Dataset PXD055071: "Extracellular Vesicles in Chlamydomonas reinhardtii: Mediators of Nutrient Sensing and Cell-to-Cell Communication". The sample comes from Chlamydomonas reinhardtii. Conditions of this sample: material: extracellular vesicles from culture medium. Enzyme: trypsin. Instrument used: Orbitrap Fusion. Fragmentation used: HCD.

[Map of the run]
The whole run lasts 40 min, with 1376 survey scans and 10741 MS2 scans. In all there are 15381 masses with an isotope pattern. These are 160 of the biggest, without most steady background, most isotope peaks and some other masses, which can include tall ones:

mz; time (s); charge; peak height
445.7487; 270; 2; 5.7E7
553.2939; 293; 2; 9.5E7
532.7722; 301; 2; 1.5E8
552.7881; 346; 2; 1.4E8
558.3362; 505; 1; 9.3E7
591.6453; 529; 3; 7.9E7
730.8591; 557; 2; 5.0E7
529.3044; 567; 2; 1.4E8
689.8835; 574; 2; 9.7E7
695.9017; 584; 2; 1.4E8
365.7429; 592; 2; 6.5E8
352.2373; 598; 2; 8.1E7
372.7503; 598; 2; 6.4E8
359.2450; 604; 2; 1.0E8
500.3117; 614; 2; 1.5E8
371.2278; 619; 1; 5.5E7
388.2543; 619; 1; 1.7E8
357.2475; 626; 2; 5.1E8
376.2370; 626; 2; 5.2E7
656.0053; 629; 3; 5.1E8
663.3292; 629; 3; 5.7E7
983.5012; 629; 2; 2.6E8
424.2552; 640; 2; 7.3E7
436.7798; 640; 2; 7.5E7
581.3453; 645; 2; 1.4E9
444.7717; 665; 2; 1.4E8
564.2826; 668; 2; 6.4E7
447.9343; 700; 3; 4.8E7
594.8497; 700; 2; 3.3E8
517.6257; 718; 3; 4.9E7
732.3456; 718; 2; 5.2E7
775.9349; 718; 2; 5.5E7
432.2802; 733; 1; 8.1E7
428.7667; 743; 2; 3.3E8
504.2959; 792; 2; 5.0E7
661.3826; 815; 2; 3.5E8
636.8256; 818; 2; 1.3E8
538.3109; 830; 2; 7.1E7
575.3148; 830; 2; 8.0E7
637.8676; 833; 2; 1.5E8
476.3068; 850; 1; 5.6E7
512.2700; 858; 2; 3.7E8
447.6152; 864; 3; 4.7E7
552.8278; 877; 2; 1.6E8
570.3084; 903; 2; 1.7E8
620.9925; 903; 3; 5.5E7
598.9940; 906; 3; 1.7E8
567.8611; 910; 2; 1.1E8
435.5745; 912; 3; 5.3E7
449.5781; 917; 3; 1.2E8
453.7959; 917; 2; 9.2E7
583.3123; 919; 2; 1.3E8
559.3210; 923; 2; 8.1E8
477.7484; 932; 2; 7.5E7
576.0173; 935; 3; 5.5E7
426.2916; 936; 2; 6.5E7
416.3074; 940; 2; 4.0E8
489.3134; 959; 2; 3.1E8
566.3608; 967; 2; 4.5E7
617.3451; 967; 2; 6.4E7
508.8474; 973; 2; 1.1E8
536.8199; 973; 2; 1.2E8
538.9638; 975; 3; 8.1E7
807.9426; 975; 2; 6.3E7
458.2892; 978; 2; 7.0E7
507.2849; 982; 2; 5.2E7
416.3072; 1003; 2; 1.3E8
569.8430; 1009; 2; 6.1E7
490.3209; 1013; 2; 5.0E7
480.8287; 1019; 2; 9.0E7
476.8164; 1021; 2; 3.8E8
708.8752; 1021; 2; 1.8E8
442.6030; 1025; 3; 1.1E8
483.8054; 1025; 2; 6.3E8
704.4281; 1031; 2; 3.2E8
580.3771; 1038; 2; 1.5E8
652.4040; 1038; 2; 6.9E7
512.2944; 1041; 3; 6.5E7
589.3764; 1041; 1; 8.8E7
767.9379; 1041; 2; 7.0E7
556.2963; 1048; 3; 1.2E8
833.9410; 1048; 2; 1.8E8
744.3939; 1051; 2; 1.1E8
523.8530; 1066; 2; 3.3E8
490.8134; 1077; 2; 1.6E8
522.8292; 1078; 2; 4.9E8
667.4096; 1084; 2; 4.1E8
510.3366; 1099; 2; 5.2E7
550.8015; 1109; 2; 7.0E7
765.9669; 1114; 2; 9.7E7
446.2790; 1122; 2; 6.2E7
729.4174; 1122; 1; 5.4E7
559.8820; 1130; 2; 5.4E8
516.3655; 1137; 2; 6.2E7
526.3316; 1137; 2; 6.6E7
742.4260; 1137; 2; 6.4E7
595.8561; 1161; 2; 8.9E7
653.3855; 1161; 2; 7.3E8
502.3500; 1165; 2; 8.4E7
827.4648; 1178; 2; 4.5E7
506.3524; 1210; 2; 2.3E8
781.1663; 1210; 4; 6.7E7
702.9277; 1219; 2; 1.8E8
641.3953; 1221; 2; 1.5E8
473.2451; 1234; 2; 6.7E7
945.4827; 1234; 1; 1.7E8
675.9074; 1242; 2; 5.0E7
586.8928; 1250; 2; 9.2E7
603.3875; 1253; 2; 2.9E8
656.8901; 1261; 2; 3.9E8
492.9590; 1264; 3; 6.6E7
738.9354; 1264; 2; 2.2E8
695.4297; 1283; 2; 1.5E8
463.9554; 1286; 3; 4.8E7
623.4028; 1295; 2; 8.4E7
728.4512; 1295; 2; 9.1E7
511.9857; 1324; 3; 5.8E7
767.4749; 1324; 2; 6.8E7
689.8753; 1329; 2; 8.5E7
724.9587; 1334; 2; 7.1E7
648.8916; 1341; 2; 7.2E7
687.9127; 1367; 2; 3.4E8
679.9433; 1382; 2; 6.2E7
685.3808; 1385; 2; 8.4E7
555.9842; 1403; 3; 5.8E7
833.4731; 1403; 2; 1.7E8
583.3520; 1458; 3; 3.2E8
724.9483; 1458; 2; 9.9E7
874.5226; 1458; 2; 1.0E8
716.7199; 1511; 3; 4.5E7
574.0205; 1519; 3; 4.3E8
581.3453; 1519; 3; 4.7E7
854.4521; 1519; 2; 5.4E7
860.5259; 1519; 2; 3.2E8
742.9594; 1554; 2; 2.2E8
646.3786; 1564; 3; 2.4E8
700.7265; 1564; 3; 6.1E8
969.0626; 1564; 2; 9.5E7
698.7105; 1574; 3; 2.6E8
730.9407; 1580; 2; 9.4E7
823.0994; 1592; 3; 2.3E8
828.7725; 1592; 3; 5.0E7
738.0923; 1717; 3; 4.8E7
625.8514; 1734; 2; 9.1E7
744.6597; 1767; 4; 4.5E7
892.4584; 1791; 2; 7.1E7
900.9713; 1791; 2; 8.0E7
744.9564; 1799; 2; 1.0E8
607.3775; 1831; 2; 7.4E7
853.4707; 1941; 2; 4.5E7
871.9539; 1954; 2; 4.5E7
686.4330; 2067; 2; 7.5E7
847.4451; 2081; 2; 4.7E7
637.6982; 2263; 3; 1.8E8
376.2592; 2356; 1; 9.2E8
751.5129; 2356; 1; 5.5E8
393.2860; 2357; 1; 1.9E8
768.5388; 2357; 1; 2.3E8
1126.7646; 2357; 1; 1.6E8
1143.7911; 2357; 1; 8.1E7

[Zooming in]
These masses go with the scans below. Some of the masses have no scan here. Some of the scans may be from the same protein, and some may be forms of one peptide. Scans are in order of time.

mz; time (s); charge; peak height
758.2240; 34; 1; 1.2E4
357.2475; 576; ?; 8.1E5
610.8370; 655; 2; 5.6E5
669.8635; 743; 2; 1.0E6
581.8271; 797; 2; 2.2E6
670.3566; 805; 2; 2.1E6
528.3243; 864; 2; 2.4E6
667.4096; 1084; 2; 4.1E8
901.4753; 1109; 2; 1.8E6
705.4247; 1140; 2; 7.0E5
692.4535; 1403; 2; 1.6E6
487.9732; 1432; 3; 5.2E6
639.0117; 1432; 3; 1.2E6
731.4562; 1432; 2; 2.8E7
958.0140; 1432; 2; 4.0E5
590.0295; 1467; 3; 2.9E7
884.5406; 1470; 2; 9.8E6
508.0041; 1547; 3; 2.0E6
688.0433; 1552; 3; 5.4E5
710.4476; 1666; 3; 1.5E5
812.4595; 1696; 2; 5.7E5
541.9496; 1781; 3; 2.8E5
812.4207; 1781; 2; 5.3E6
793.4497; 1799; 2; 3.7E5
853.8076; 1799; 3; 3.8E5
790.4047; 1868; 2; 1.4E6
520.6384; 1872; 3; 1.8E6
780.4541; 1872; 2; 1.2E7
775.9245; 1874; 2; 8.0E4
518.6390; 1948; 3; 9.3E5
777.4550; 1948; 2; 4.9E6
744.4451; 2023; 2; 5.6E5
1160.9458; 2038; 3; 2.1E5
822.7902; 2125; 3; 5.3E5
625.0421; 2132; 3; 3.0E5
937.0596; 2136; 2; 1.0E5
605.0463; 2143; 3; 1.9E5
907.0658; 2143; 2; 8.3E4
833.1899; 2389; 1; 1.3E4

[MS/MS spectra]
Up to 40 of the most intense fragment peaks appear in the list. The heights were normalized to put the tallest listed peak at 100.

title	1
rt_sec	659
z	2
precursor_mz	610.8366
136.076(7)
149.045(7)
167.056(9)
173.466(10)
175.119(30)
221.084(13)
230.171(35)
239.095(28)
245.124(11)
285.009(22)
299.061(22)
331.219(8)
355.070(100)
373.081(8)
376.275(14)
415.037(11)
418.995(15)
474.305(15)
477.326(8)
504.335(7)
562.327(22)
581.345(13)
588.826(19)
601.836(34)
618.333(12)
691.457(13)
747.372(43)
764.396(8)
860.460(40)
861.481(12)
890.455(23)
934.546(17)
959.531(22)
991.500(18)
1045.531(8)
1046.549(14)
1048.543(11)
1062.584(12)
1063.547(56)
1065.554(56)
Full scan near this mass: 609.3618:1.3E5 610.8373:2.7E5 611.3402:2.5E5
Fragment assignments: 175.12 = y1 +R, 474.31 = y4 +LVS, 890.46 = y8, 331.22 = b1 +(tmt)-T, 618.33 = b4 +GTE, 747.37 = b5 +E, 860.46 = b6 +L, 959.53 = b7 +V, 1046.55 = b8 +S, 245.12 = y2-NH3, 601.84 = p-H2O++, 230.17 = intact tag
Assignment: (tmt)-TGTEELVSR (prob. 75%); other (prob. 25%)

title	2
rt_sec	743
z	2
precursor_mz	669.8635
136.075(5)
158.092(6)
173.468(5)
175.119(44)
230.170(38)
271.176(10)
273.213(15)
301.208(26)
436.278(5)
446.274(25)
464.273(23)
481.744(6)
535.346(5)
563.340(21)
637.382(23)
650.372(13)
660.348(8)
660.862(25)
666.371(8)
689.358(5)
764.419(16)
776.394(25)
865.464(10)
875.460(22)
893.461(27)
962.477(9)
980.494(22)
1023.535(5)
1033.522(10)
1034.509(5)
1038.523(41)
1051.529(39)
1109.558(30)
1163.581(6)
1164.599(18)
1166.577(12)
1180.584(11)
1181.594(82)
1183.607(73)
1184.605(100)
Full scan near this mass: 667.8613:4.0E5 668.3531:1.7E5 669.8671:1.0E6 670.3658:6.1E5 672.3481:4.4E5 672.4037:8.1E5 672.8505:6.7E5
Fragment assignments: 175.12 = y1 +R, 446.27 = y4 +SAI, 689.36 = y6 +NE, 776.39 = y7 +S, 875.46 = y8 +V, 1038.52 = y9 +Y, 301.21 = b1 +(tmt)-A, 464.27 = b2 +Y, 563.34 = b3 +V, 650.37 = b4 +S, 764.42 = b5 +N, 893.46 = b6 +E, 980.49 = b7 +S, 1051.53 = b8 +A, 158.09 = y1-NH3, 271.18 = y2-NH3, 962.48 = b7-H2O, 1033.52 = b8-H2O, 1034.51 = b8-NH3, 273.21 = a1, 436.28 = a2, 535.35 = a3, 865.46 = a6, 1023.54 = a8, 660.86 = p-H2O++, 136.08 = imm Y, 230.17 = intact tag
Assignment: (tmt)-AYVSNESAIR (prob. 99%)

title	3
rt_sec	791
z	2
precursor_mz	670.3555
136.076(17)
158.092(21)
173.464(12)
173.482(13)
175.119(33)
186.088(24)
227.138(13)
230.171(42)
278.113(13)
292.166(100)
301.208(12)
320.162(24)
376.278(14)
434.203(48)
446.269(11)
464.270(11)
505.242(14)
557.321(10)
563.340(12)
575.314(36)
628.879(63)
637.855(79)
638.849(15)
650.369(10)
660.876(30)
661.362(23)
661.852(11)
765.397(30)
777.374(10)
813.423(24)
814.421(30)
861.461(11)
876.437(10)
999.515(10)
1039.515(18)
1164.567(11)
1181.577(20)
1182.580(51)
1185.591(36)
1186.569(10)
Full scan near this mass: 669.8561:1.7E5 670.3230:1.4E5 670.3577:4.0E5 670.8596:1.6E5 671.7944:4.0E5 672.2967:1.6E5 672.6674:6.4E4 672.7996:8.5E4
Relative to scan 2, the neutral mass is about 0.98 Da heavier. Shared peaks include that scan's b1, b2, b3, b4, y1 and y4. Shifted by that mass: that scan's b5 to 765.40, y7 to 777.37, y8 to 876.44, y9 to 1039.52.
Fragment assignments: 175.12 = y1 +R, 446.27 = y4 +SAI, 575.31 = y5 +E, 777.37 = y7 +SN(deam), 876.44 = y8 +V, 1039.52 = y9 +Y, 301.21 = b1 +(tmt)-A, 464.27 = b2 +Y, 563.34 = b3 +V, 650.37 = b4 +S, 765.40 = b5 +N(deam), 158.09 = y1-NH3, 136.08 = imm Y, 230.17 = intact tag
Assignment: (tmt)-AYVSN(deam)ESAIR (prob. 99%)

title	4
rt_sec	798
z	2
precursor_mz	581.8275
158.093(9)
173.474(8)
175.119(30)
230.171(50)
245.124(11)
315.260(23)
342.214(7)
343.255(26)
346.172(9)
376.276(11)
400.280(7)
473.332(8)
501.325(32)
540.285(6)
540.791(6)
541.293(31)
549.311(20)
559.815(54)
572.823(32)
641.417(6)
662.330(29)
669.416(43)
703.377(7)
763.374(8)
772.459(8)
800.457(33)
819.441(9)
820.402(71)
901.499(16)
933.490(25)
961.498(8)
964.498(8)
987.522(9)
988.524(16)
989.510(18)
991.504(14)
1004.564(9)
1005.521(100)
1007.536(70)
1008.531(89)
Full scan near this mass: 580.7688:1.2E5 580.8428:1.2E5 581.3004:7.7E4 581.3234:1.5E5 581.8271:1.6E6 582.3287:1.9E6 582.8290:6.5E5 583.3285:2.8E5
Fragment assignments: 175.12 = y1 +R, 662.33 = y6, 763.37 = y7 +T, 820.40 = y8 +G, 343.26 = b1 +(tmt)-I, 400.28 = b2 +G, 501.33 = b3 +T, 669.42 = b5 +PA, 800.46 = b6 +M, 901.50 = b7 +T, 158.09 = y1-NH3, 245.12 = y2-NH3, 346.17 = y3-NH3, 315.26 = a1, 473.33 = a3, 641.42 = a5, 772.46 = a6, 572.82 = p-H2O++, 230.17 = intact tag
Assignment: (tmt)-IGTPAMTSR (prob. 99%)

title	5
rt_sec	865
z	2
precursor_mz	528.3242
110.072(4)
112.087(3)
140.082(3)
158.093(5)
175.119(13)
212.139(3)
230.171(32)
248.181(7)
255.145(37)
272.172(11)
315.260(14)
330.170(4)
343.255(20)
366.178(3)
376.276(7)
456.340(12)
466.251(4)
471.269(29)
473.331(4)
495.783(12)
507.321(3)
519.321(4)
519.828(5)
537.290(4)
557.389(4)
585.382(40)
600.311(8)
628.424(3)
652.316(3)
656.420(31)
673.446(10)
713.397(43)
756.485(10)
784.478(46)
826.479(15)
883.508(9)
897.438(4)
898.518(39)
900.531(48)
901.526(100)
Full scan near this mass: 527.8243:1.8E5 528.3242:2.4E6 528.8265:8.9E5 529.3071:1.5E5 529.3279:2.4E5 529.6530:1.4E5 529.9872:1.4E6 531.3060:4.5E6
Fragment assignments: 175.12 = y1 +R, 272.17 = y2 +P, 471.27 = y4 +AQ, 600.31 = y5 +E, 713.40 = y6 +L, 343.26 = b1 +(tmt)-I, 456.34 = b2 +L, 585.38 = b3 +E, 656.42 = b4 +A, 784.48 = b5 +Q, 158.09 = y1-NH3, 255.15 = y2-NH3, 315.26 = a1, 557.39 = a3, 628.42 = a4, 756.49 = a5, 519.32 = p-H2O++, 112.09 = imm R-NH3, 230.17 = intact tag
Assignment: (tmt)-ILEAQPR (prob. 99%)

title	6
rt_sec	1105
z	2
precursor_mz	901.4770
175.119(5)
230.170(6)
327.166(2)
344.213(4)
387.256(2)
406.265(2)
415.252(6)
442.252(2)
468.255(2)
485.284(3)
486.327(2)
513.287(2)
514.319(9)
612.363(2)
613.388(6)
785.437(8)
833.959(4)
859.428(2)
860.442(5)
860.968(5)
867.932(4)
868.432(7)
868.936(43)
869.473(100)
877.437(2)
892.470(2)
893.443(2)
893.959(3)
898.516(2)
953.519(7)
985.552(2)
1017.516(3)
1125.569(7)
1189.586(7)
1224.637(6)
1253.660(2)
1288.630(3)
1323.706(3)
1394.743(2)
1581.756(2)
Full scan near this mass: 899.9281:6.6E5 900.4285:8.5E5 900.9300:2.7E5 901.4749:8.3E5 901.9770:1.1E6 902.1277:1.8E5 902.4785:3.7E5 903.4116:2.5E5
Fragment assignments: 175.12 = y1 +R, 485.28 = y5, 1017.52 = y10, 1288.63 = y13 +VGD, 344.21 = b1 +(tmt)-N, 415.25 = b2 +A, 514.32 = b3 +V, 613.39 = b4 +V, 785.44 = b6 +GD, 898.52 = b7 +L, 985.55 = b8 +S, 468.26 = y5-NH3, 953.52 = y10-CH4SO, 1125.57 = y12-CH4SO, 1224.64 = y13-CH4SO, 1323.71 = y14-CH4SO, 1394.74 = y15-CH4SO, 387.26 = a2, 486.33 = a3, 869.47 = p-CH4SO++, 892.47 = p-H2O++, 230.17 = intact tag
Assignment: (tmt)-NAVVGDLSAM(ox)NPGGVR (prob. 99%)

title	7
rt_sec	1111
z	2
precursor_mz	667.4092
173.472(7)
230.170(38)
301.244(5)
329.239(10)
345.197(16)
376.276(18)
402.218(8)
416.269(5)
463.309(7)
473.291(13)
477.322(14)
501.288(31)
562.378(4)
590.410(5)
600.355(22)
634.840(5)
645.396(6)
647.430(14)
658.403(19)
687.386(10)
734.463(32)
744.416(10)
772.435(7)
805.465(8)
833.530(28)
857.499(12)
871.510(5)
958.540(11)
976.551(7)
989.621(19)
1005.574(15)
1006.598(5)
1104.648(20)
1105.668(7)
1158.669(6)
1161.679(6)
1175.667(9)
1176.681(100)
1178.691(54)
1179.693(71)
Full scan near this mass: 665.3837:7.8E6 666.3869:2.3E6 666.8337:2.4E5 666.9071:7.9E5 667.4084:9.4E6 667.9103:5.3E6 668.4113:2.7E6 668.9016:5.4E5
Fragment assignments: 376.28 = y1 +K(tmt), 477.32 = y2 +T, 590.41 = y3 +L, 647.43 = y4 +G, 734.46 = y5 +S, 833.53 = y6 +V, 989.62 = y8 +GV, 345.20 = b1 +(tmt)-D, 402.22 = b2 +G, 501.29 = b3 +V, 600.36 = b4 +V, 687.39 = b5 +S, 744.42 = b6 +G, 857.50 = b7 +L, 958.54 = b8 +T, 473.29 = a3, 658.40 = p-H2O++, 230.17 = intact tag
Assignment: (tmt)-DGVVSGLTK(tmt) (prob. 99%)

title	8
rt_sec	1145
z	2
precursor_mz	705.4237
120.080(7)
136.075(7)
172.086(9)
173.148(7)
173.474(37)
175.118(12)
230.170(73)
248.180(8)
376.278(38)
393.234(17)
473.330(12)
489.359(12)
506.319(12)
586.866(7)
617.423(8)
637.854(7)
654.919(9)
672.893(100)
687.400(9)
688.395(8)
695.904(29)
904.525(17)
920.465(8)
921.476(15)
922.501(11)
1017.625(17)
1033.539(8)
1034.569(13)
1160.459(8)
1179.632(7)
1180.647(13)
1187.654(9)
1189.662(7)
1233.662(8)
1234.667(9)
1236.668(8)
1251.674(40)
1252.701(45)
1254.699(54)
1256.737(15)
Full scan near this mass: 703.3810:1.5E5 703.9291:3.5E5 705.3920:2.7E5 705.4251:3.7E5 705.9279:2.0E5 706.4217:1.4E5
Fragment assignments: 376.28 = y1 +K(tmt), 489.36 = y2 +I, 617.42 = y4 +GA, 904.53 = y7 +AES, 1017.63 = y8 +I, 393.23 = b1 +(tmt)-Y, 506.32 = b2 +I, 921.48 = b7, 1034.57 = b8 +I, 688.40 = b4-H2O, 136.08 = imm Y, 230.17 = intact tag
Assignment: (tmt)-YIAESGAIK(tmt) (prob. 99%)

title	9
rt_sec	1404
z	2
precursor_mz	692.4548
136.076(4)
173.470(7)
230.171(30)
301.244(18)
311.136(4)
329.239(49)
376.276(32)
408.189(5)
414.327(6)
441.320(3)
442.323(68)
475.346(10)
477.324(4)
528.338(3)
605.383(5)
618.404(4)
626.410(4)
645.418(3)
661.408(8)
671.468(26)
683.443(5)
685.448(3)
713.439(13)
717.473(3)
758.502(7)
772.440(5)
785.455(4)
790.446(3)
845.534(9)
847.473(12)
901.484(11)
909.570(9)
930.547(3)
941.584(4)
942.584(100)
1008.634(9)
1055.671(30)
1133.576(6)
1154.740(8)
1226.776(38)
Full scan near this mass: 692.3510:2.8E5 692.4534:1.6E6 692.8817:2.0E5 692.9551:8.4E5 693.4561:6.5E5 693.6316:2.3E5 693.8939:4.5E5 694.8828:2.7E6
Fragment assignments: 376.28 = y1 +K(tmt), 475.35 = y2 +V, 671.47 = y4 +PV, 758.50 = y5 +S, 845.53 = y6 +S, 942.58 = y7 +P, 1055.67 = y8 +L, 528.34 = y8++, 329.24 = b1 +(tmt)-V, 442.32 = b2 +L, 626.41 = b4 +PS, 713.44 = b5 +S, 909.57 = b7 +PV, 1008.63 = b8 +V, 301.24 = a1, 414.33 = a2, 685.45 = a5, 683.44 = p-H2O++, 230.17 = intact tag
Assignment: (tmt)-VLPSSPVVK(tmt) (prob. 99%)

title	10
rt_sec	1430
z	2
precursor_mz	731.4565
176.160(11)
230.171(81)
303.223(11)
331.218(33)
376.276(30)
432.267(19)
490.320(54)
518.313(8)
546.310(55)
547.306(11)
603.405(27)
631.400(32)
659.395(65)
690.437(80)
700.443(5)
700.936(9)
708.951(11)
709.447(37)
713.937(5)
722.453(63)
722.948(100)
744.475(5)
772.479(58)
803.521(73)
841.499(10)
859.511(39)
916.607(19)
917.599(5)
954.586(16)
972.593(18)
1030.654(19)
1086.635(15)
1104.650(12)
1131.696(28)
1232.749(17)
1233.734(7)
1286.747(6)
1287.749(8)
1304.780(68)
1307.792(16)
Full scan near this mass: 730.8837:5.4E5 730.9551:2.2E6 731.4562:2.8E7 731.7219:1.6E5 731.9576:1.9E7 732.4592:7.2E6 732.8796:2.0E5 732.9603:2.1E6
Fragment assignments: 376.28 = y1 +K(tmt), 490.32 = y2 +N, 603.41 = y3 +I, 690.44 = y4 +S, 803.52 = y5 +L, 916.61 = y6 +I, 1030.65 = y7 +N, 1131.70 = y8 +T, 331.22 = b1 +(tmt)-T, 432.27 = b2 +T, 546.31 = b3 +N, 659.40 = b4 +I, 772.48 = b5 +L, 859.51 = b6 +S, 972.59 = b7 +I, 1086.64 = b8 +N, 841.50 = b6-H2O, 954.59 = b7-H2O, 303.22 = a1, 518.31 = a3, 631.40 = a4, 722.45 = p-H2O++, 722.95 = p-NH3++, 230.17 = intact tag
Assignment: (tmt)-TTNILSINK(tmt) (prob. 99%)

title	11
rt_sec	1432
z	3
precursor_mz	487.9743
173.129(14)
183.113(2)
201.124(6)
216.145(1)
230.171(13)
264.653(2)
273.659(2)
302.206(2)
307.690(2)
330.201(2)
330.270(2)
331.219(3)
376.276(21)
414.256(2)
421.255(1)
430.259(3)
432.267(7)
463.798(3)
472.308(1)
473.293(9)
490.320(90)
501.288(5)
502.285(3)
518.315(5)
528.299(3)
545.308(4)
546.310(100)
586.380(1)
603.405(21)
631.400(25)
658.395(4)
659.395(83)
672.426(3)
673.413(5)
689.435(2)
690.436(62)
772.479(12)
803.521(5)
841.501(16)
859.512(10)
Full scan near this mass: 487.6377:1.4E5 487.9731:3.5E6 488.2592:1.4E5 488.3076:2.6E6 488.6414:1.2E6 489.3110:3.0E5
Same neutral mass as scan 10, in a different charge state and at about the same time. Recurring here: scan 10's b4, b5, b6, y1, y2, y3, y4 and y5.
Fragment assignments: 376.28 = y1 +K(tmt), 490.32 = y2 +N, 603.41 = y3 +I, 302.21 = y3++, 690.44 = y4 +S, 803.52 = y5 +L, 331.22 = b1 +(tmt)-T, 432.27 = b2 +T, 546.31 = b3 +N, 659.40 = b4 +I, 772.48 = b5 +L, 859.51 = b6 +S, 472.31 = y2-H2O, 473.29 = y2-NH3, 586.38 = y3-NH3, 672.43 = y4-H2O, 673.41 = y4-NH3, 414.26 = b2-H2O, 528.30 = b3-H2O, 841.50 = b6-H2O, 518.32 = a3, 631.40 = a4, 173.13 = int LS-CO, 183.11 = int LS-H2O, 201.12 = int LS, 230.17 = intact tag
Assignment: (tmt)-TTNILSINK(tmt) (prob. 99%)

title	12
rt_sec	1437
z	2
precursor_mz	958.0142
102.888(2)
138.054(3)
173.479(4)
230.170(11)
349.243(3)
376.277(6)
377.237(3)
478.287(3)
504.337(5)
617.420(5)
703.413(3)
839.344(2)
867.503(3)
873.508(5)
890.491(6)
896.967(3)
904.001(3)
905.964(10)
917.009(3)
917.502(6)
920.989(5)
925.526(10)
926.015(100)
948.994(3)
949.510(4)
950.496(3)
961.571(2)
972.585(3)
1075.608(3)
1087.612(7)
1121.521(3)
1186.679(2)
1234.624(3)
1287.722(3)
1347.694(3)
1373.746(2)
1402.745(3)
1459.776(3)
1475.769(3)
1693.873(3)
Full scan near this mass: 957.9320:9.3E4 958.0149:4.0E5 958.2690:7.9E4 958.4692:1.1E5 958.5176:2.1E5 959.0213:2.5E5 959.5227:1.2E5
Fragment assignments: 376.28 = y1 +K(tmt), 504.34 = y2 +Q, 617.42 = y3 +L, 961.57 = y6 +C(cam)AL, 1075.61 = y7 +N, 377.24 = b1 +(tmt)-F, 478.29 = b2 +T, 1373.75 = y11-CH4SO, 1121.52 = b9-CH4SO, 1347.69 = b11-CH4SO, 349.24 = a1, 926.02 = p-CH4SO++, 949.51 = p-NH3++, 230.17 = intact tag
Assignment: (tmt)-FTGTGM(ox)NC(cam)ALLQK(tmt) (prob. 90%)

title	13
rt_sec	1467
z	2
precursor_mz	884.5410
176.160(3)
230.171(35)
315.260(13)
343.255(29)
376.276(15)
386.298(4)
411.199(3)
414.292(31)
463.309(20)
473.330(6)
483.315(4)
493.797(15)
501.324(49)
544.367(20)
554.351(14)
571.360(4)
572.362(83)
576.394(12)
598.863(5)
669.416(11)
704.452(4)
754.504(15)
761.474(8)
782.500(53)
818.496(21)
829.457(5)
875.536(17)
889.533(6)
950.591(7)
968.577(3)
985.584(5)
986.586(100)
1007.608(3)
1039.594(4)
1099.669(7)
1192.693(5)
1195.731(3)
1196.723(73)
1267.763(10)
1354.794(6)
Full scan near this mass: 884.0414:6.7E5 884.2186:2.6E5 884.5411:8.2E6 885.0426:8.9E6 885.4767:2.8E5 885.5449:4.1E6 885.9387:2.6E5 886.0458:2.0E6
Fragment assignments: 376.28 = y1 +K(tmt), 463.31 = y2 +S, 576.39 = y3 +L, 704.45 = y4 +Q, 761.47 = y5 +G, 818.50 = y6 +G, 889.53 = y7 +A, 986.59 = y8 +P, 493.80 = y8++, 1099.67 = y9 +L, 1196.72 = y10 +P, 598.86 = y10++, 1267.76 = y11 +A, 1354.79 = y12 +S, 343.26 = b1 +(tmt)-L, 414.29 = b2 +A, 501.32 = b3 +S, 572.36 = b4 +A, 669.42 = b5 +P, 782.50 = b6 +L, 950.59 = b8 +PA, 1007.61 = b9 +G, 1192.69 = b11 +GQ, 968.58 = y8-H2O, 483.32 = b3-H2O, 554.35 = b4-H2O, 315.26 = a1, 386.30 = a2, 473.33 = a3, 544.37 = a4, 754.50 = a6, 875.54 = p-H2O++, 411.20 = int PAGGQ, 230.17 = intact tag
Assignment: (tmt)-LASAPLPAGGQLSK(tmt) (prob. 99%)

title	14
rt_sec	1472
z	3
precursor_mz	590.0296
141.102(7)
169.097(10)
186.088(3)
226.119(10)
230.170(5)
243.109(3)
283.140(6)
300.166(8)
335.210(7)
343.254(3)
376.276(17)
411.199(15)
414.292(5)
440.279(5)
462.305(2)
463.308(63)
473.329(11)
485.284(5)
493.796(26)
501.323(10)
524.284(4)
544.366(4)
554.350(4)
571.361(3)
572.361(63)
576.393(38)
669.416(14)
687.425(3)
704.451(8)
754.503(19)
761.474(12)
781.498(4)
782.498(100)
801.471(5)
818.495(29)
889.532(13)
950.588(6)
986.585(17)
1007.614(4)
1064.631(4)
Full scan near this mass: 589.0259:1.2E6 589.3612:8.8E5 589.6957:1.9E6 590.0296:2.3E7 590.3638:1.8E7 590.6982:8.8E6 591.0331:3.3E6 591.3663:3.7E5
The same neutral mass as scan 13, at another charge and at about the same time. Shared peaks include scan 13's y2, y3, y4, y5, y6, y7, y8 and y8++.
Fragment assignments: 376.28 = y1 +K(tmt), 463.31 = y2 +S, 576.39 = y3 +L, 704.45 = y4 +Q, 761.47 = y5 +G, 818.50 = y6 +G, 889.53 = y7 +A, 986.59 = y8 +P, 493.80 = y8++, 343.25 = b1 +(tmt)-L, 414.29 = b2 +A, 501.32 = b3 +S, 572.36 = b4 +A, 669.42 = b5 +P, 782.50 = b6 +L, 950.59 = b8 +PA, 1007.61 = b9 +G, 1064.63 = b10 +G, 687.43 = y4-NH3, 801.47 = y6-NH3, 485.28 = y8-NH3++, 554.35 = b4-H2O, 473.33 = a3, 544.37 = a4, 754.50 = a6, 141.10 = int AP-CO, 169.10 = int AP, 186.09 = int GQ, 226.12 = int PAG, 243.11 = int GGQ, 283.14 = int PAGG, 411.20 = int PAGGQ, 524.28 = int PAGGQL, 230.17 = intact tag
Assignment: (tmt)-LASAPLPAGGQLSK(tmt) (prob. 99%)

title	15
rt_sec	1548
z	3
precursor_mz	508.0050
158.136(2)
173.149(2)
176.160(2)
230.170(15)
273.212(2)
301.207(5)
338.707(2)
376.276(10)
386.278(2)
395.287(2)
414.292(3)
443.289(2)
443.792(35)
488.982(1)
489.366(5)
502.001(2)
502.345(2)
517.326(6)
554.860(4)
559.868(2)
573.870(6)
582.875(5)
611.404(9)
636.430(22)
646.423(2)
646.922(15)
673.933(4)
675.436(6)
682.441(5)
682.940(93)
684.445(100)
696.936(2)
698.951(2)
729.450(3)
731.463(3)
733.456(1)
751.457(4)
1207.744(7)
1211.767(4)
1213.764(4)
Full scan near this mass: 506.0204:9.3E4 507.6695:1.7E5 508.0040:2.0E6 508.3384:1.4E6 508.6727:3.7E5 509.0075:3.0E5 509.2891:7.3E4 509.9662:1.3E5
Fragment assignments: 376.28 = y1 +K(tmt), 489.37 = y2 +I, 636.43 = y3 +F, 751.46 = y4 +D, 554.86 = y5++ +K(tmt), 611.40 = y6++ +L, 301.21 = b1 +(tmt)-A, 414.29 = b2 +L, 386.28 = b3++ +K(tmt), 443.79 = b4++ +D, 517.33 = b5++ +F, 573.87 = b6++ +I, 273.21 = a1, 502.00 = p-H2O+++, 230.17 = intact tag
Assignment: (tmt)-ALK(tmt)DFIK(tmt) (prob. 99%)

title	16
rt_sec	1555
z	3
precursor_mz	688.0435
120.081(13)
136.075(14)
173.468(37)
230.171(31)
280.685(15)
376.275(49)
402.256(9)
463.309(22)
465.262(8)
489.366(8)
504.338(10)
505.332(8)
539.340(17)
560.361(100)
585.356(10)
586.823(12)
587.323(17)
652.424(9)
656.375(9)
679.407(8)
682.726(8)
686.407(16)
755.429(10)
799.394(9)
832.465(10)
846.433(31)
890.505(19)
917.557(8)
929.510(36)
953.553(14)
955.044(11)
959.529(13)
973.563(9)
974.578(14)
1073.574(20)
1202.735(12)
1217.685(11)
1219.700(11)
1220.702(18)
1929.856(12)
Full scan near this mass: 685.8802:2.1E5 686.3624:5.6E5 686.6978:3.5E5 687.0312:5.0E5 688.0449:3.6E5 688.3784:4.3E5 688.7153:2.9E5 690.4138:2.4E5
Fragment assignments: 376.28 = y1 +K(tmt), 463.31 = y2 +S, 560.36 = y3 +P, 280.69 = y3++, 890.51 = y6 +GC(cam)I, 585.36 = b5, 686.41 = b6 +T, 846.43 = b7 +C(cam), 959.53 = b8 +L, 1073.57 = b9 +N, 230.17 = intact tag
Assignment: (tmt)-GALGGTC(cam)LNVGC(cam)IPSK(tmt) (prob. 99%)

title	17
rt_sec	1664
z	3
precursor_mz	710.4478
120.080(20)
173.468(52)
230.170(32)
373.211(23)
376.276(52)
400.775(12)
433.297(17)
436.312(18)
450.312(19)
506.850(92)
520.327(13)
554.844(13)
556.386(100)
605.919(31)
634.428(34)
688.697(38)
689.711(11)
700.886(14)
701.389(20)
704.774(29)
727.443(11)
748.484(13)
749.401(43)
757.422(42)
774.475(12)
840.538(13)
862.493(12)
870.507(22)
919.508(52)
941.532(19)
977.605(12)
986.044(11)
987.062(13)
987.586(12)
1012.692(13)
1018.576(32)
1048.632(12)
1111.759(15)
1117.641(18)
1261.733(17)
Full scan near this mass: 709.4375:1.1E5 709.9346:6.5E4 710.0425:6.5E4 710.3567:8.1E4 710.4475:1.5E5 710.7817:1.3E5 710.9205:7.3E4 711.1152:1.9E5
Fragment assignments: 376.28 = y1 +K(tmt), 433.30 = y2 +G, 520.33 = y3 +S, 749.40 = y5 +DN, 862.49 = y6 +L, 919.51 = y7 +G, 1018.58 = y8 +V, 1117.64 = y9 +V, 400.78 = b3++ +(tmt)-K(tmt)VN, 450.31 = b4++ +V, 1012.69 = b5 +L, 506.85 = b5++, 1111.76 = b6 +V, 556.39 = b6++, 605.92 = b7++ +V, 634.43 = b8++ +G, 748.48 = b10++ +LD, 704.77 = p-NH3+++, 230.17 = intact tag
Assignment: (tmt)-K(tmt)VNVLVVGLDNSGK(tmt) (prob. 99%)

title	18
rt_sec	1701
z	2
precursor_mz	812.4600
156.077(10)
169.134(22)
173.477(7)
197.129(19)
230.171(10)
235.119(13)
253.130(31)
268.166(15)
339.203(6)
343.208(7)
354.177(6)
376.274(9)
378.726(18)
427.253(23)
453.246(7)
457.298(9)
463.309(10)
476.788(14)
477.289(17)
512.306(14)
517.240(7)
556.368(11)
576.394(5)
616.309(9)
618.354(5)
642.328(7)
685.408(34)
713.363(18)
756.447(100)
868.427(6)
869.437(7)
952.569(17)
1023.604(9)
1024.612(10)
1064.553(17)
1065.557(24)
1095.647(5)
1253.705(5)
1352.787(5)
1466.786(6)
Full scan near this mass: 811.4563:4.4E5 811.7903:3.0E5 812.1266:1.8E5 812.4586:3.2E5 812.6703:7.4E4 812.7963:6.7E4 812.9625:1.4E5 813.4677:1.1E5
Fragment assignments: 376.27 = y1 +K(tmt), 230.17 = intact tag
Assignment: (tmt)-LEEVGWAAYK(tmt) (prob. 60%); (tmt)-GLGMGSSAGTSLK(tmt) (prob. 5%); other (prob. 35%)
Another sequence also explains some of the peaks.

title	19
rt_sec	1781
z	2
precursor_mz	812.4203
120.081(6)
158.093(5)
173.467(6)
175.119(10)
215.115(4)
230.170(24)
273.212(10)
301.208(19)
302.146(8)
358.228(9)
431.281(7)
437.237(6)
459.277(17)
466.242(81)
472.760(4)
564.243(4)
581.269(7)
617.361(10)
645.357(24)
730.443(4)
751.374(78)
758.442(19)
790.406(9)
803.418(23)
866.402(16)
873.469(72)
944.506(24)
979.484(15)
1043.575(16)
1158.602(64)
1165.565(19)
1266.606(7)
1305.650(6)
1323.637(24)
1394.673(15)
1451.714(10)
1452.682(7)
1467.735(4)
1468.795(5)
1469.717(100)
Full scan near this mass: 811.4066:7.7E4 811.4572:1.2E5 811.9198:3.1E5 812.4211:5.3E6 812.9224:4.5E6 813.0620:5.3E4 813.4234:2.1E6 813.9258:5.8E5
Fragment assignments: 175.12 = y1 +R, 466.24 = y4 +FSG, 581.27 = y5 +D, 751.37 = y7 +AV, 866.40 = y8 +D, 979.48 = y9 +I, 1165.57 = y10 +W, 1266.61 = y11 +T, 1323.64 = y12 +G, 301.21 = b1 +(tmt)-A, 358.23 = b2 +G, 459.28 = b3 +T, 645.36 = b4 +W, 758.44 = b5 +I, 873.47 = b6 +D, 944.51 = b7 +A, 1043.58 = b8 +V, 1158.60 = b9 +D, 158.09 = y1-NH3, 215.12 = y2-NH3, 302.15 = y3-NH3, 564.24 = y5-NH3, 273.21 = a1, 431.28 = a3, 617.36 = a4, 730.44 = a5, 803.42 = p-H2O++, 120.08 = imm F, 230.17 = intact tag
Assignment: (tmt)-AGTWIDAVDFSGR (prob. 99%)

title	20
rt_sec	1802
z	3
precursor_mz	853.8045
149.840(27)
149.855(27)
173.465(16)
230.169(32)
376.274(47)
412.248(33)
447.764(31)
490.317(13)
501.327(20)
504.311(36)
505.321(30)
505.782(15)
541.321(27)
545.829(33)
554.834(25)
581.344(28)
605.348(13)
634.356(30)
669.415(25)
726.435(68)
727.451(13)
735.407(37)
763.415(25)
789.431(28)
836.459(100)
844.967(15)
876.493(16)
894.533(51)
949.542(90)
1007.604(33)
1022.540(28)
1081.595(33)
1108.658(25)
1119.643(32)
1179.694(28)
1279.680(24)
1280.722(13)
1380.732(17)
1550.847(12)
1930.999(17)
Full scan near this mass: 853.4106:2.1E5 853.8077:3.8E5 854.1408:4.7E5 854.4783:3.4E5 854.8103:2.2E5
Fragment assignments: 376.27 = y1 +K(tmt), 505.32 = y2 +E, 634.36 = y3 +E, 735.41 = y4 +T, 836.46 = y5 +T, 949.54 = y6 +I, 1119.64 = y8 +GI, 1279.68 = y9 +C(cam), 1380.73 = y10 +T, 501.33 = b3 +(tmt)-GIT, 669.42 = b5 +PA, 726.44 = b6 +G, 894.53 = b8 +PA, 1007.60 = b9 +L, 1108.66 = b10 +T, 1179.69 = b11 +A, 1280.72 = b12 +T, 230.17 = intact tag
Assignment: (tmt)-GITPAGPALTATC(cam)GIITTEEK(tmt) (prob. 90%)

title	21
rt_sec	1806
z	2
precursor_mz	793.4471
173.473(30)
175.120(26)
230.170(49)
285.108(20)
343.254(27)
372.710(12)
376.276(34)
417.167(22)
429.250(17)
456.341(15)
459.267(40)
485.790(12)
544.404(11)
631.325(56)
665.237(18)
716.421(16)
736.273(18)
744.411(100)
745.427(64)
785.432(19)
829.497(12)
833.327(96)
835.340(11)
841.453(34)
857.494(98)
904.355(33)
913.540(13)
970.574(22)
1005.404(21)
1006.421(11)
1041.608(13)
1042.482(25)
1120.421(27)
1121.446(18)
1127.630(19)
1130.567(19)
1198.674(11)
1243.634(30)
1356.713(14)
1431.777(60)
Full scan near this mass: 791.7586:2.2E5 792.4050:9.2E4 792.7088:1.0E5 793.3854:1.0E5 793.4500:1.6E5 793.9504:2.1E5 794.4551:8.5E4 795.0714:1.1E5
Fragment assignments: 175.12 = y1 +R, 459.27 = y4 +AVN, 744.41 = y7 +AVD, 372.71 = y7++, 841.45 = y8 +P, 1130.57 = y10 +AW(diox), 1243.63 = y11 +L, 343.25 = b1 +(tmt)-L, 456.34 = b2 +L, 913.54 = b6, 1127.63 = b8 +VD, 1198.67 = b9 +A, 1042.48 = y9-NH3, 230.17 = intact tag
Assignment: (tmt)-LLAW(diox)PAVDAVNR (prob. 90%)

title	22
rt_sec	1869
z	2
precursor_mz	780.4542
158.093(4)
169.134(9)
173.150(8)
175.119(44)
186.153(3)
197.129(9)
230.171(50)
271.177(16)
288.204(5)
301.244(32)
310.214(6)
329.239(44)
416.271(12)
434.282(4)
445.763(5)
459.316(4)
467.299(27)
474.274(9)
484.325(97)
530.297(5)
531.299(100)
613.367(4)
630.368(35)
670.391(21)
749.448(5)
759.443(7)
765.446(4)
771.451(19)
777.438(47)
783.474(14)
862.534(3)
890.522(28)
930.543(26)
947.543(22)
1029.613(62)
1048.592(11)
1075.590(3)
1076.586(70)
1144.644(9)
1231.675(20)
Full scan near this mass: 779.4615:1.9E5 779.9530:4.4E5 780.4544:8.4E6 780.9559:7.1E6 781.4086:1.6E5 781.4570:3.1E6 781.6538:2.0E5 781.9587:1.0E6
Fragment assignments: 175.12 = y1 +R, 288.20 = y2 +L, 484.33 = y4 +PV, 613.37 = y5 +E, 670.39 = y6 +G, 783.47 = y7 +L, 930.54 = y8 +F, 1029.61 = y9 +V, 1144.64 = y10 +D, 1231.68 = y11 +S, 329.24 = b1 +(tmt)-V, 416.27 = b2 +S, 531.30 = b3 +D, 630.37 = b4 +V, 777.44 = b5 +F, 890.52 = b6 +L, 947.54 = b7 +G, 1076.59 = b8 +E, 158.09 = y1-NH3, 271.18 = y2-NH3, 467.30 = y4-NH3, 301.24 = a1, 1048.59 = a8, 771.45 = p-H2O++, 169.13 = int PV-CO, 197.13 = int PV, 310.21 = int PVL, 230.17 = intact tag
Assignment: (tmt)-VSDVFLGEPVLR (prob. 99%)

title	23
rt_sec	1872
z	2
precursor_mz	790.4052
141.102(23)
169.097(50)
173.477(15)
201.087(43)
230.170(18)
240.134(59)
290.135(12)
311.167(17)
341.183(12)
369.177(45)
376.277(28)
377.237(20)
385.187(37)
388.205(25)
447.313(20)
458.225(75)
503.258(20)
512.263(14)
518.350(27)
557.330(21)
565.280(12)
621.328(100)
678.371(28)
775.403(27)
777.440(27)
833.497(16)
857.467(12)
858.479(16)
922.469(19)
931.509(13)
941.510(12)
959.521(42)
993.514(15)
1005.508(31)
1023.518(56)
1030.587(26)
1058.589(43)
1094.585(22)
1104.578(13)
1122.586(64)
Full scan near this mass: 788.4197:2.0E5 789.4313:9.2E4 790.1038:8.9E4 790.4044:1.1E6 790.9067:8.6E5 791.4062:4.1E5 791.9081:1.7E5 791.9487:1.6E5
Fragment assignments: 290.14 = y3 +AEA, 458.23 = y5 +PA, 377.24 = b1 +(tmt)-F, 621.33 = b3 +PM(ox), 775.40 = b5 +PG, 922.47 = b6 +F, 1023.52 = b7 +T, 1122.59 = b8 +V, 201.09 = y2-H2O, 557.33 = b3-CH4SO, 959.52 = b7-CH4SO, 1005.51 = b7-H2O, 1058.59 = b8-CH4SO, 1104.58 = b8-H2O, 1094.59 = a8, 240.13 = int PAA, 369.18 = int PAAE, 230.17 = intact tag
Assignment: (tmt)-FPM(ox)PGFTVPAAEA (prob. 95%)

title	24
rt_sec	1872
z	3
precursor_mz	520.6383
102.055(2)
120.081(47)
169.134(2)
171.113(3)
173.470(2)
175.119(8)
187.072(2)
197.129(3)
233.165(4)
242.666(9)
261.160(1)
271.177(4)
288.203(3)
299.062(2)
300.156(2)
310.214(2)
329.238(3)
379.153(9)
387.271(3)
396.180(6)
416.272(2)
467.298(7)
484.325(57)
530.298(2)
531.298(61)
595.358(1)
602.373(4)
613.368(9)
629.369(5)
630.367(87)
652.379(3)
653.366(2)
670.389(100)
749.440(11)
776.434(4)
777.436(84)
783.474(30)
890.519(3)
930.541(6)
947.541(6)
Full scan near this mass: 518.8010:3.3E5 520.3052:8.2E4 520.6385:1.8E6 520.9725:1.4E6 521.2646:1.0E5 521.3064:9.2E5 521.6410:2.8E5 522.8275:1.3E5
The same neutral mass as scan 22, at another charge and at about the same time. Recurring here: scan 22's b7, y1, y2, y4, y5, y6, y7 and y8.
Fragment assignments: 175.12 = y1 +R, 288.20 = y2 +L, 387.27 = y3 +V, 484.33 = y4 +P, 242.67 = y4++, 613.37 = y5 +E, 670.39 = y6 +G, 783.47 = y7 +L, 930.54 = y8 +F, 329.24 = b1 +(tmt)-V, 416.27 = b2 +S, 531.30 = b3 +D, 630.37 = b4 +V, 777.44 = b5 +F, 890.52 = b6 +L, 947.54 = b7 +G, 271.18 = y2-NH3, 467.30 = y4-NH3, 595.36 = y5-H2O, 652.38 = y6-H2O, 653.37 = y6-NH3, 602.37 = a4, 749.44 = a5, 169.13 = int PV-CO, 171.11 = int LG, 187.07 = int GE, 197.13 = int PV, 233.17 = int FL-CO, 261.16 = int FL, 300.16 = int LGE, 310.21 = int PVL, 102.06 = imm E, 120.08 = imm F
Assignment: (tmt)-VSDVFLGEPVLR (prob. 99%)

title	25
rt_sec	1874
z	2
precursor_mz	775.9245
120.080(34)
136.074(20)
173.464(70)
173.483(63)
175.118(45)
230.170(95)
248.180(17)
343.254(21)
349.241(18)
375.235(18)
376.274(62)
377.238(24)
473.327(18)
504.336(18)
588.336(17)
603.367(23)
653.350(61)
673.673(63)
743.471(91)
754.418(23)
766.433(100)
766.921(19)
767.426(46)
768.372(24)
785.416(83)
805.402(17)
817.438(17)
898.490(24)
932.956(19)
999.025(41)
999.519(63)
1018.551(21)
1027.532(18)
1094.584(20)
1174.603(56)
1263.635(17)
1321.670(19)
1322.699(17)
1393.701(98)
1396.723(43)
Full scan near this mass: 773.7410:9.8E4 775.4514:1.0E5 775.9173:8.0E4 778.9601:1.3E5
Fragment assignments: 175.12 = y1 +R, 375.24 = y3 +SL, 785.42 = y7, 898.49 = y8 +L, 1027.53 = y9 +E, 1174.60 = y10 +F, 377.24 = b1 +(tmt)-F, 653.35 = b3 +FE, 766.43 = b4 +L, 1263.64 = b9, 349.24 = a1, 766.92 = p-H2O++, 120.08 = imm F, 230.17 = intact tag
Assignment: (tmt)-FFELPPSESLR (prob. 98%)

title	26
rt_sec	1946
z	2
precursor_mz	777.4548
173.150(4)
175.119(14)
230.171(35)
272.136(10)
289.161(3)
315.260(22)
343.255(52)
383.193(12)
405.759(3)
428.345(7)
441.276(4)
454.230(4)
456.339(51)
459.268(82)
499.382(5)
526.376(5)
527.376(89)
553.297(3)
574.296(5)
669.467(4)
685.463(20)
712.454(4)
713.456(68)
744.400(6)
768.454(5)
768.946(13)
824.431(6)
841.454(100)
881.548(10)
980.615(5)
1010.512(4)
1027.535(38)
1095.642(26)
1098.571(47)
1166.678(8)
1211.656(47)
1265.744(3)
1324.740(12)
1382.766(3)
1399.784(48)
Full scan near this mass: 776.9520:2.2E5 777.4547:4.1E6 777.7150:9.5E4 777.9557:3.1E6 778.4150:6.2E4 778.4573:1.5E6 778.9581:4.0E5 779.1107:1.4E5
Relative to scan 21, the neutral mass is about 31.98 Da lighter. Shared peaks include scan 21's b1, b2, y1, y4, y7 and y8. Shifted by that mass: scan 21's b6 to 881.55, b8 to 1095.64, b9 to 1166.68, y10 to 1098.57, y11 to 1211.66.
Fragment assignments: 175.12 = y1 +R, 289.16 = y2 +N, 459.27 = y4 +AV, 574.30 = y5 +D, 744.40 = y7 +AV, 841.45 = y8 +P, 1027.54 = y9 +W, 1098.57 = y10 +A, 1211.66 = y11 +L, 343.26 = b1 +(tmt)-L, 456.34 = b2 +L, 527.38 = b3 +A, 713.46 = b4 +W, 881.55 = b6 +PA, 980.62 = b7 +V, 1095.64 = b8 +D, 1166.68 = b9 +A, 1265.74 = b10 +V, 272.14 = y2-NH3, 824.43 = y8-NH3, 1010.51 = y9-NH3, 315.26 = a1, 428.35 = a2, 499.38 = a3, 685.46 = a4, 768.45 = p-H2O++, 768.95 = p-NH3++, 383.19 = int PAVD, 454.23 = int PAVDA, 553.30 = int PAVDAV, 230.17 = intact tag
Assignment: (tmt)-LLAWPAVDAVNR (prob. 99%)

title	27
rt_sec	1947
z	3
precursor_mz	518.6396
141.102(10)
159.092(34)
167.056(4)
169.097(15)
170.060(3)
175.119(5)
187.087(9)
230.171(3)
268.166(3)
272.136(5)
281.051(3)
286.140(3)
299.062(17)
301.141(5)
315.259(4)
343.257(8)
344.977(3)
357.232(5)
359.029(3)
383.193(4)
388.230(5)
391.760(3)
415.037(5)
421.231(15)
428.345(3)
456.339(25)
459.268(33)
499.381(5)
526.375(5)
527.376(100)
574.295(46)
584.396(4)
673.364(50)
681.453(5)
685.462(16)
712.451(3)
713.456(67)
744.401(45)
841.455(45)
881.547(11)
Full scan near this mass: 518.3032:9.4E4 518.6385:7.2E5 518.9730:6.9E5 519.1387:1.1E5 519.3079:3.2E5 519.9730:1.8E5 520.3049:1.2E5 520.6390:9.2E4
The same neutral mass as scan 26, in a different charge state and at about the same time. The peaks in common include that scan's b3, b4, b6, y1, y4, y5, y7 and y8.
Fragment assignments: 175.12 = y1 +R, 388.23 = y3 +VN, 459.27 = y4 +A, 574.30 = y5 +D, 673.36 = y6 +V, 744.40 = y7 +A, 841.46 = y8 +P, 421.23 = y8++, 343.26 = b1 +(tmt)-L, 456.34 = b2 +L, 527.38 = b3 +A, 713.46 = b4 +W, 881.55 = b6 +PA, 272.14 = y2-NH3, 315.26 = a1, 428.35 = a2, 499.38 = a3, 685.46 = a4, 141.10 = int PA-CO, 169.10 = int PA, 268.17 = int PAV, 286.14 = int AVD, 383.19 = int PAVD, 159.09 = imm W, 230.17 = intact tag
Assignment: (tmt)-LLAWPAVDAVNR (prob. 99%)

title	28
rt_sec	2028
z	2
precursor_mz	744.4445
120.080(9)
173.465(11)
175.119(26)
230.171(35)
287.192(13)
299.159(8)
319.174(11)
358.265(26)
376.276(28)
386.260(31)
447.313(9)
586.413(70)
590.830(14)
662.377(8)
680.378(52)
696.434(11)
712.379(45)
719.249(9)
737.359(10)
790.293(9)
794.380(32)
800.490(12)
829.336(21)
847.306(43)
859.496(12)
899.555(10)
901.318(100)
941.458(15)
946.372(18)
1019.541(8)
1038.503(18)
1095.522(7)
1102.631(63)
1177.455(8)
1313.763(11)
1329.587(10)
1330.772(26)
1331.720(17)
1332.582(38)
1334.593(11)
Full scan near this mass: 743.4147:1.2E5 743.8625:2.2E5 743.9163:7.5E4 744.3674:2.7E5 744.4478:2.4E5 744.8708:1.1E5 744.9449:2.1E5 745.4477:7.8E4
Fragment assignments: 175.12 = y1 +R, 1102.63 = y10, 287.19 = b1 +(tmt)-G, 386.26 = b2 +V, 800.49 = b6, 899.56 = b7 +V, 1313.76 = b11, 358.27 = a2, 120.08 = imm F, 230.17 = intact tag
Assignment: (tmt)-GVPGLFVLSVDR (prob. 90%)

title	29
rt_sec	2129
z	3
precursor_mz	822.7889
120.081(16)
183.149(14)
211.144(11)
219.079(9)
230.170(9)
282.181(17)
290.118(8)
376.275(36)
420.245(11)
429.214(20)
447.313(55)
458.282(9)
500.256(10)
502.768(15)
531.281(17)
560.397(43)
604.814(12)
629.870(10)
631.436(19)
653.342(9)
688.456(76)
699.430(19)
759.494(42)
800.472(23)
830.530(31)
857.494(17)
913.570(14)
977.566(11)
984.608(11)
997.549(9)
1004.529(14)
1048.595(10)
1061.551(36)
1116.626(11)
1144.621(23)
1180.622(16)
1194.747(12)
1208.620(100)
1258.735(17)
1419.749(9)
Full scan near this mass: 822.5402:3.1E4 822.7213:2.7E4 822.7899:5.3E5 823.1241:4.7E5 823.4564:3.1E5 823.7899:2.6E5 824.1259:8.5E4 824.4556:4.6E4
Fragment assignments: 376.28 = y1 +K(tmt), 447.31 = y2 +A, 560.40 = y3 +L, 631.44 = y4 +A, 688.46 = y5 +G, 759.49 = y6 +A, 830.53 = y7 +A, 977.57 = y8 +M(ox), 1048.60 = y9 +A, 1258.74 = y11 +PL, 629.87 = y11++, 458.28 = b2 +(tmt)-LD, 699.43 = b4 +QL, 800.47 = b5 +T, 857.49 = b6 +G, 1004.53 = b7 +M(ox), 1061.55 = b8 +G, 1208.62 = b9 +F, 913.57 = y8-CH4SO, 984.61 = y9-CH4SO, 1194.75 = y11-CH4SO, 997.55 = b8-CH4SO, 1144.62 = b9-CH4SO, 1180.62 = a9, 183.15 = int PL-CO, 211.14 = int PL, 219.08 = int AM(ox), 282.18 = int PLA, 290.12 = int AM(ox)A, 429.21 = int PLAM(ox), 500.26 = int PLAM(ox)A, 120.08 = imm F, 230.17 = intact tag
Assignment: (tmt)-LDQLTGM(ox)GFPLAM(ox)AAGALAK(tmt) (prob. 99%)

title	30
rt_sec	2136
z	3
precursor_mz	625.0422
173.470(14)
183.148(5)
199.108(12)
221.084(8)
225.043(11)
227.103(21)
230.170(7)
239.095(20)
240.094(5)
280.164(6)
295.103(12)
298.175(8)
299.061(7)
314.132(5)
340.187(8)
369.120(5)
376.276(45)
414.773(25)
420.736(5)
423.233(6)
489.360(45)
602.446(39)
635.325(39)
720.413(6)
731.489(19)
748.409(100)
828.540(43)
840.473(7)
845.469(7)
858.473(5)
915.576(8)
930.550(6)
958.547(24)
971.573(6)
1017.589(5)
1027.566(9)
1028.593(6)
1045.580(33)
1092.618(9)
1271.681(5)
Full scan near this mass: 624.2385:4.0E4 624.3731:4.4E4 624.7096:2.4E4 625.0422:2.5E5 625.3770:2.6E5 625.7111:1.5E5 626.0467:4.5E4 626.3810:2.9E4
Fragment assignments: 376.28 = y1 +K(tmt), 489.36 = y2 +L, 602.45 = y3 +L, 731.49 = y4 +E, 828.54 = y5 +P, 414.77 = y5++, 915.58 = y6 +S, 635.33 = b3 +(tmt)-FEE, 748.41 = b4 +L, 845.47 = b5 +P, 958.55 = b6 +L, 1045.58 = b7 +S, 1271.68 = b9 +PE, 1027.57 = b7-H2O, 720.41 = a4, 930.55 = a6, 1017.59 = a7, 199.11 = int PE-CO, 227.10 = int PE, 280.16 = int PLS-H2O, 298.18 = int PLS, 340.19 = int ELP, 230.17 = intact tag
Assignment: (tmt)-FEELPLSPELLK(tmt) (prob. 99%)

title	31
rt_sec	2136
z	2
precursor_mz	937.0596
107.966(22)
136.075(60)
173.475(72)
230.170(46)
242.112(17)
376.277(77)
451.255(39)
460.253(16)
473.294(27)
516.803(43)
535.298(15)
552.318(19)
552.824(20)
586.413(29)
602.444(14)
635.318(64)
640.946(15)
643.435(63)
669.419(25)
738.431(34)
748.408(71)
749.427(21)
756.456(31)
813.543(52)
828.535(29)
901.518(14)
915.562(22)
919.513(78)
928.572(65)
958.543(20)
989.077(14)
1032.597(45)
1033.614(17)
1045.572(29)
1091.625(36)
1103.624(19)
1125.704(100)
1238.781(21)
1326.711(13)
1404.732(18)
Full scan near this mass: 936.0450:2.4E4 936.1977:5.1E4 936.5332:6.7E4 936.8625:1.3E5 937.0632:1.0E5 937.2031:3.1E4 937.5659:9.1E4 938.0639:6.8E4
The same neutral mass as scan 30, in a different charge state and at about the same time. The peaks in common include scan 30's b3, b4, b6, b7, y1, y3, y5 and y6.
Fragment assignments: 376.28 = y1 +K(tmt), 602.44 = y3 +LL, 828.54 = y5 +PE, 915.56 = y6 +S, 1125.70 = y8 +PL, 1238.78 = y9 +L, 635.32 = b3 +(tmt)-FEE, 748.41 = b4 +L, 958.54 = b6 +PL, 1045.57 = b7 +S, 230.17 = intact tag
Assignment: (tmt)-FEELPLSPELLK(tmt) (prob. 99%)

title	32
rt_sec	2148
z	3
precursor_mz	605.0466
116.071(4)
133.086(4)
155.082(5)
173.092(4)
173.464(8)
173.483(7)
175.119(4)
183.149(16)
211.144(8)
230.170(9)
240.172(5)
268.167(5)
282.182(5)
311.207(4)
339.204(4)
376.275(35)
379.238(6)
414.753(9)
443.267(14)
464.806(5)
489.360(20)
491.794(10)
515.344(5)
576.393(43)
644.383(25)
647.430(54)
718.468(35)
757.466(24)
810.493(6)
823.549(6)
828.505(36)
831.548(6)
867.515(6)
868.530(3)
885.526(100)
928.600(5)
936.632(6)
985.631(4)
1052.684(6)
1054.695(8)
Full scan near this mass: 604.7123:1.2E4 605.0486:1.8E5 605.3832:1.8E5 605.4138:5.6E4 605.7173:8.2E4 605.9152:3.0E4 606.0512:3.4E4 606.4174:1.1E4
Fragment assignments: 376.28 = y1 +K(tmt), 489.36 = y2 +L, 576.39 = y3 +S, 647.43 = y4 +A, 718.47 = y5 +A, 831.55 = y6 +L, 928.60 = y7 +P, 464.81 = y7++, 985.63 = y8 +G, 515.34 = b3 +(tmt)-TLA, 644.38 = b4 +E, 757.47 = b5 +L, 828.51 = b6 +A, 885.53 = b7 +G, 810.49 = b6-H2O, 867.52 = b7-H2O, 155.08 = int GP, 183.15 = int PL-CO, 211.14 = int PL, 268.17 = int GPL, 282.18 = int PLA, 339.20 = int LAGP, 230.17 = intact tag
Assignment: (tmt)-TLAELAGPLAASLK(tmt) (prob. 99%)

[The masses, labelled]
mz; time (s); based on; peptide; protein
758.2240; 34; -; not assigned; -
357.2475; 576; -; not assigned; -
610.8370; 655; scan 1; (tmt)-TGTEELVSR (uncertain); PAM, if the peptide is right
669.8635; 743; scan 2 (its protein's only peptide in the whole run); (tmt)-AYVSNESAIR; RBCS1 (or a close relative) (rests on one peptide)
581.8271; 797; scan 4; (tmt)-IGTPAMTSR; Serine hydroxymethyltransferase (A0A2K3DQH9)
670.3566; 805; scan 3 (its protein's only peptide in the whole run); (tmt)-AYVSN(deam)ESAIR; RBCS1 (or a close relative) (rests on one peptide)
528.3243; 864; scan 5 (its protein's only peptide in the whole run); (tmt)-ILEAQPR; MGS-like domain-containing protein (A0A2K3D597) (rests on one peptide)
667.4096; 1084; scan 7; (tmt)-DGVVSGLTK(tmt); Dihydrolipoyl dehydrogenase (A8J1T4)
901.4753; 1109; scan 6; (tmt)-NAVVGDLSAM(ox)NPGGVR; Serine hydroxymethyltransferase (A0A2K3DQH9)
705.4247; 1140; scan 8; (tmt)-YIAESGAIK(tmt); PAM
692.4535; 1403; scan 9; (tmt)-VLPSSPVVK(tmt); SLT3
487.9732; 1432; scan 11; (tmt)-TTNILSINK(tmt); Pherophorin domain-containing protein (A0A2K3D874)
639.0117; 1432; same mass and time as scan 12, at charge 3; (tmt)-FTGTGM(ox)NC(cam)ALLQK(tmt); Pherophorin domain-containing protein (A0A2K3D874)
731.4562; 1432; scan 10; (tmt)-TTNILSINK(tmt); Pherophorin domain-containing protein (A0A2K3D874)
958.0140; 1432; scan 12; (tmt)-FTGTGM(ox)NC(cam)ALLQK(tmt); Pherophorin domain-containing protein (A0A2K3D874)
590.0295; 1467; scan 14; (tmt)-LASAPLPAGGQLSK(tmt); Pherophorin domain-containing protein (A0A2K3D874)
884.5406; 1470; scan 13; (tmt)-LASAPLPAGGQLSK(tmt); Pherophorin domain-containing protein (A0A2K3D874)
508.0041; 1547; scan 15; (tmt)-ALK(tmt)DFIK(tmt); Serine hydroxymethyltransferase (A0A2K3DQH9)
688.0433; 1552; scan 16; (tmt)-GALGGTC(cam)LNVGC(cam)IPSK(tmt); Dihydrolipoyl dehydrogenase (A8J1T4)
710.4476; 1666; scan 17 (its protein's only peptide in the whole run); (tmt)-K(tmt)VNVLVVGLDNSGK(tmt); ADP-ribosylation factor-like protein 6 (A8JF99) (rests on one peptide)
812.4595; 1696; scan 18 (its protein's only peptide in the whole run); (tmt)-LEEVGWAAYK(tmt) (uncertain); phosphoribosylaminoimidazole carboxylase (A8IJJ8), if the peptide is right (rests on one peptide)
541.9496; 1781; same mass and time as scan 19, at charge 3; (tmt)-AGTWIDAVDFSGR; Uncharacterized protein (A0A2K3DZ68)
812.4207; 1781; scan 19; (tmt)-AGTWIDAVDFSGR; Uncharacterized protein (A0A2K3DZ68)
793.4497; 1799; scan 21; (tmt)-LLAW(diox)PAVDAVNR; Uncharacterized protein (A0A2K3DZ68)
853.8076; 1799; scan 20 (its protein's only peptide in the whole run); (tmt)-GITPAGPALTATC(cam)GIITTEEK(tmt); SMP-LTD domain-containing protein (A0A2K3E7M7) (rests on one peptide)
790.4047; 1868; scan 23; (tmt)-FPM(ox)PGFTVPAAEA; Serine hydroxymethyltransferase (A0A2K3DQH9)
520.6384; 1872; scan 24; (tmt)-VSDVFLGEPVLR; Uncharacterized protein (A0A2K3DZ68)
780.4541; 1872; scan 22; (tmt)-VSDVFLGEPVLR; Uncharacterized protein (A0A2K3DZ68)
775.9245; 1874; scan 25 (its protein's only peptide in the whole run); (tmt)-FFELPPSESLR; VASt domain-containing protein (A0A2K3CTR2) (rests on one peptide)
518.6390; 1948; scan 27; (tmt)-LLAWPAVDAVNR; Uncharacterized protein (A0A2K3DZ68)
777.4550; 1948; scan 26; (tmt)-LLAWPAVDAVNR; Uncharacterized protein (A0A2K3DZ68)
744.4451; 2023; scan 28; (tmt)-GVPGLFVLSVDR; SLT3
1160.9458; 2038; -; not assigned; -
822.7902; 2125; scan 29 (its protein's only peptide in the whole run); (tmt)-LDQLTGM(ox)GFPLAM(ox)AAGALAK(tmt); Uncharacterized protein (A8ILP7) (rests on one peptide)
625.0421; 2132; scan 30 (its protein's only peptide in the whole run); (tmt)-FEELPLSPELLK(tmt); RNA helicase (A0A2K3DRJ8) (rests on one peptide)
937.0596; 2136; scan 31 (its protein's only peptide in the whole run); (tmt)-FEELPLSPELLK(tmt); RNA helicase (A0A2K3DRJ8) (rests on one peptide)
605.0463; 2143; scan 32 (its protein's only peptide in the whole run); (tmt)-TLAELAGPLAASLK(tmt); Uncharacterized protein (A8J4Z4) (rests on one peptide)
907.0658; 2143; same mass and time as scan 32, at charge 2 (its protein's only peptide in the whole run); (tmt)-TLAELAGPLAASLK(tmt); Uncharacterized protein (A8J4Z4) (rests on one peptide)
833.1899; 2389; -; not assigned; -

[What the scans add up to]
- Scans 4, 6, 15 and 23: 4 peptides of Serine hydroxymethyltransferase (CHLRE_06g293950v5, A0A2K3DQH9). These scans cover residues 392-416, 447-453 and 475-487 of its 488 residues.
- Scans 7 and 16: 2 peptides of Dihydrolipoyl dehydrogenase (CHLRE_18g749847v5, A8J1T4). These scans cover residues 70-85 and 123-131 of its 502 residues.
- Scans 9 and 28: 2 peptides of Probable sodium/sulfate cotransporter 3 (SLT3, A8IHV3). These scans cover residues 229-237 and 443-454 of its 896 residues.
- Scans 10, 11, 12, 13 and 14: 3 peptides of Pherophorin domain-containing protein (CHLRE_11g468800v5, A0A2K3D874). These scans cover residues 132-154 and 228-240 of its 469 residues.
- Scans 19, 21, 22, 24, 26 and 27: 3 peptides of Uncharacterized protein (CHLRE_03g204500v5, A0A2K3DZ68). These scans cover residues 736-759 and 819-831 of its 858 residues.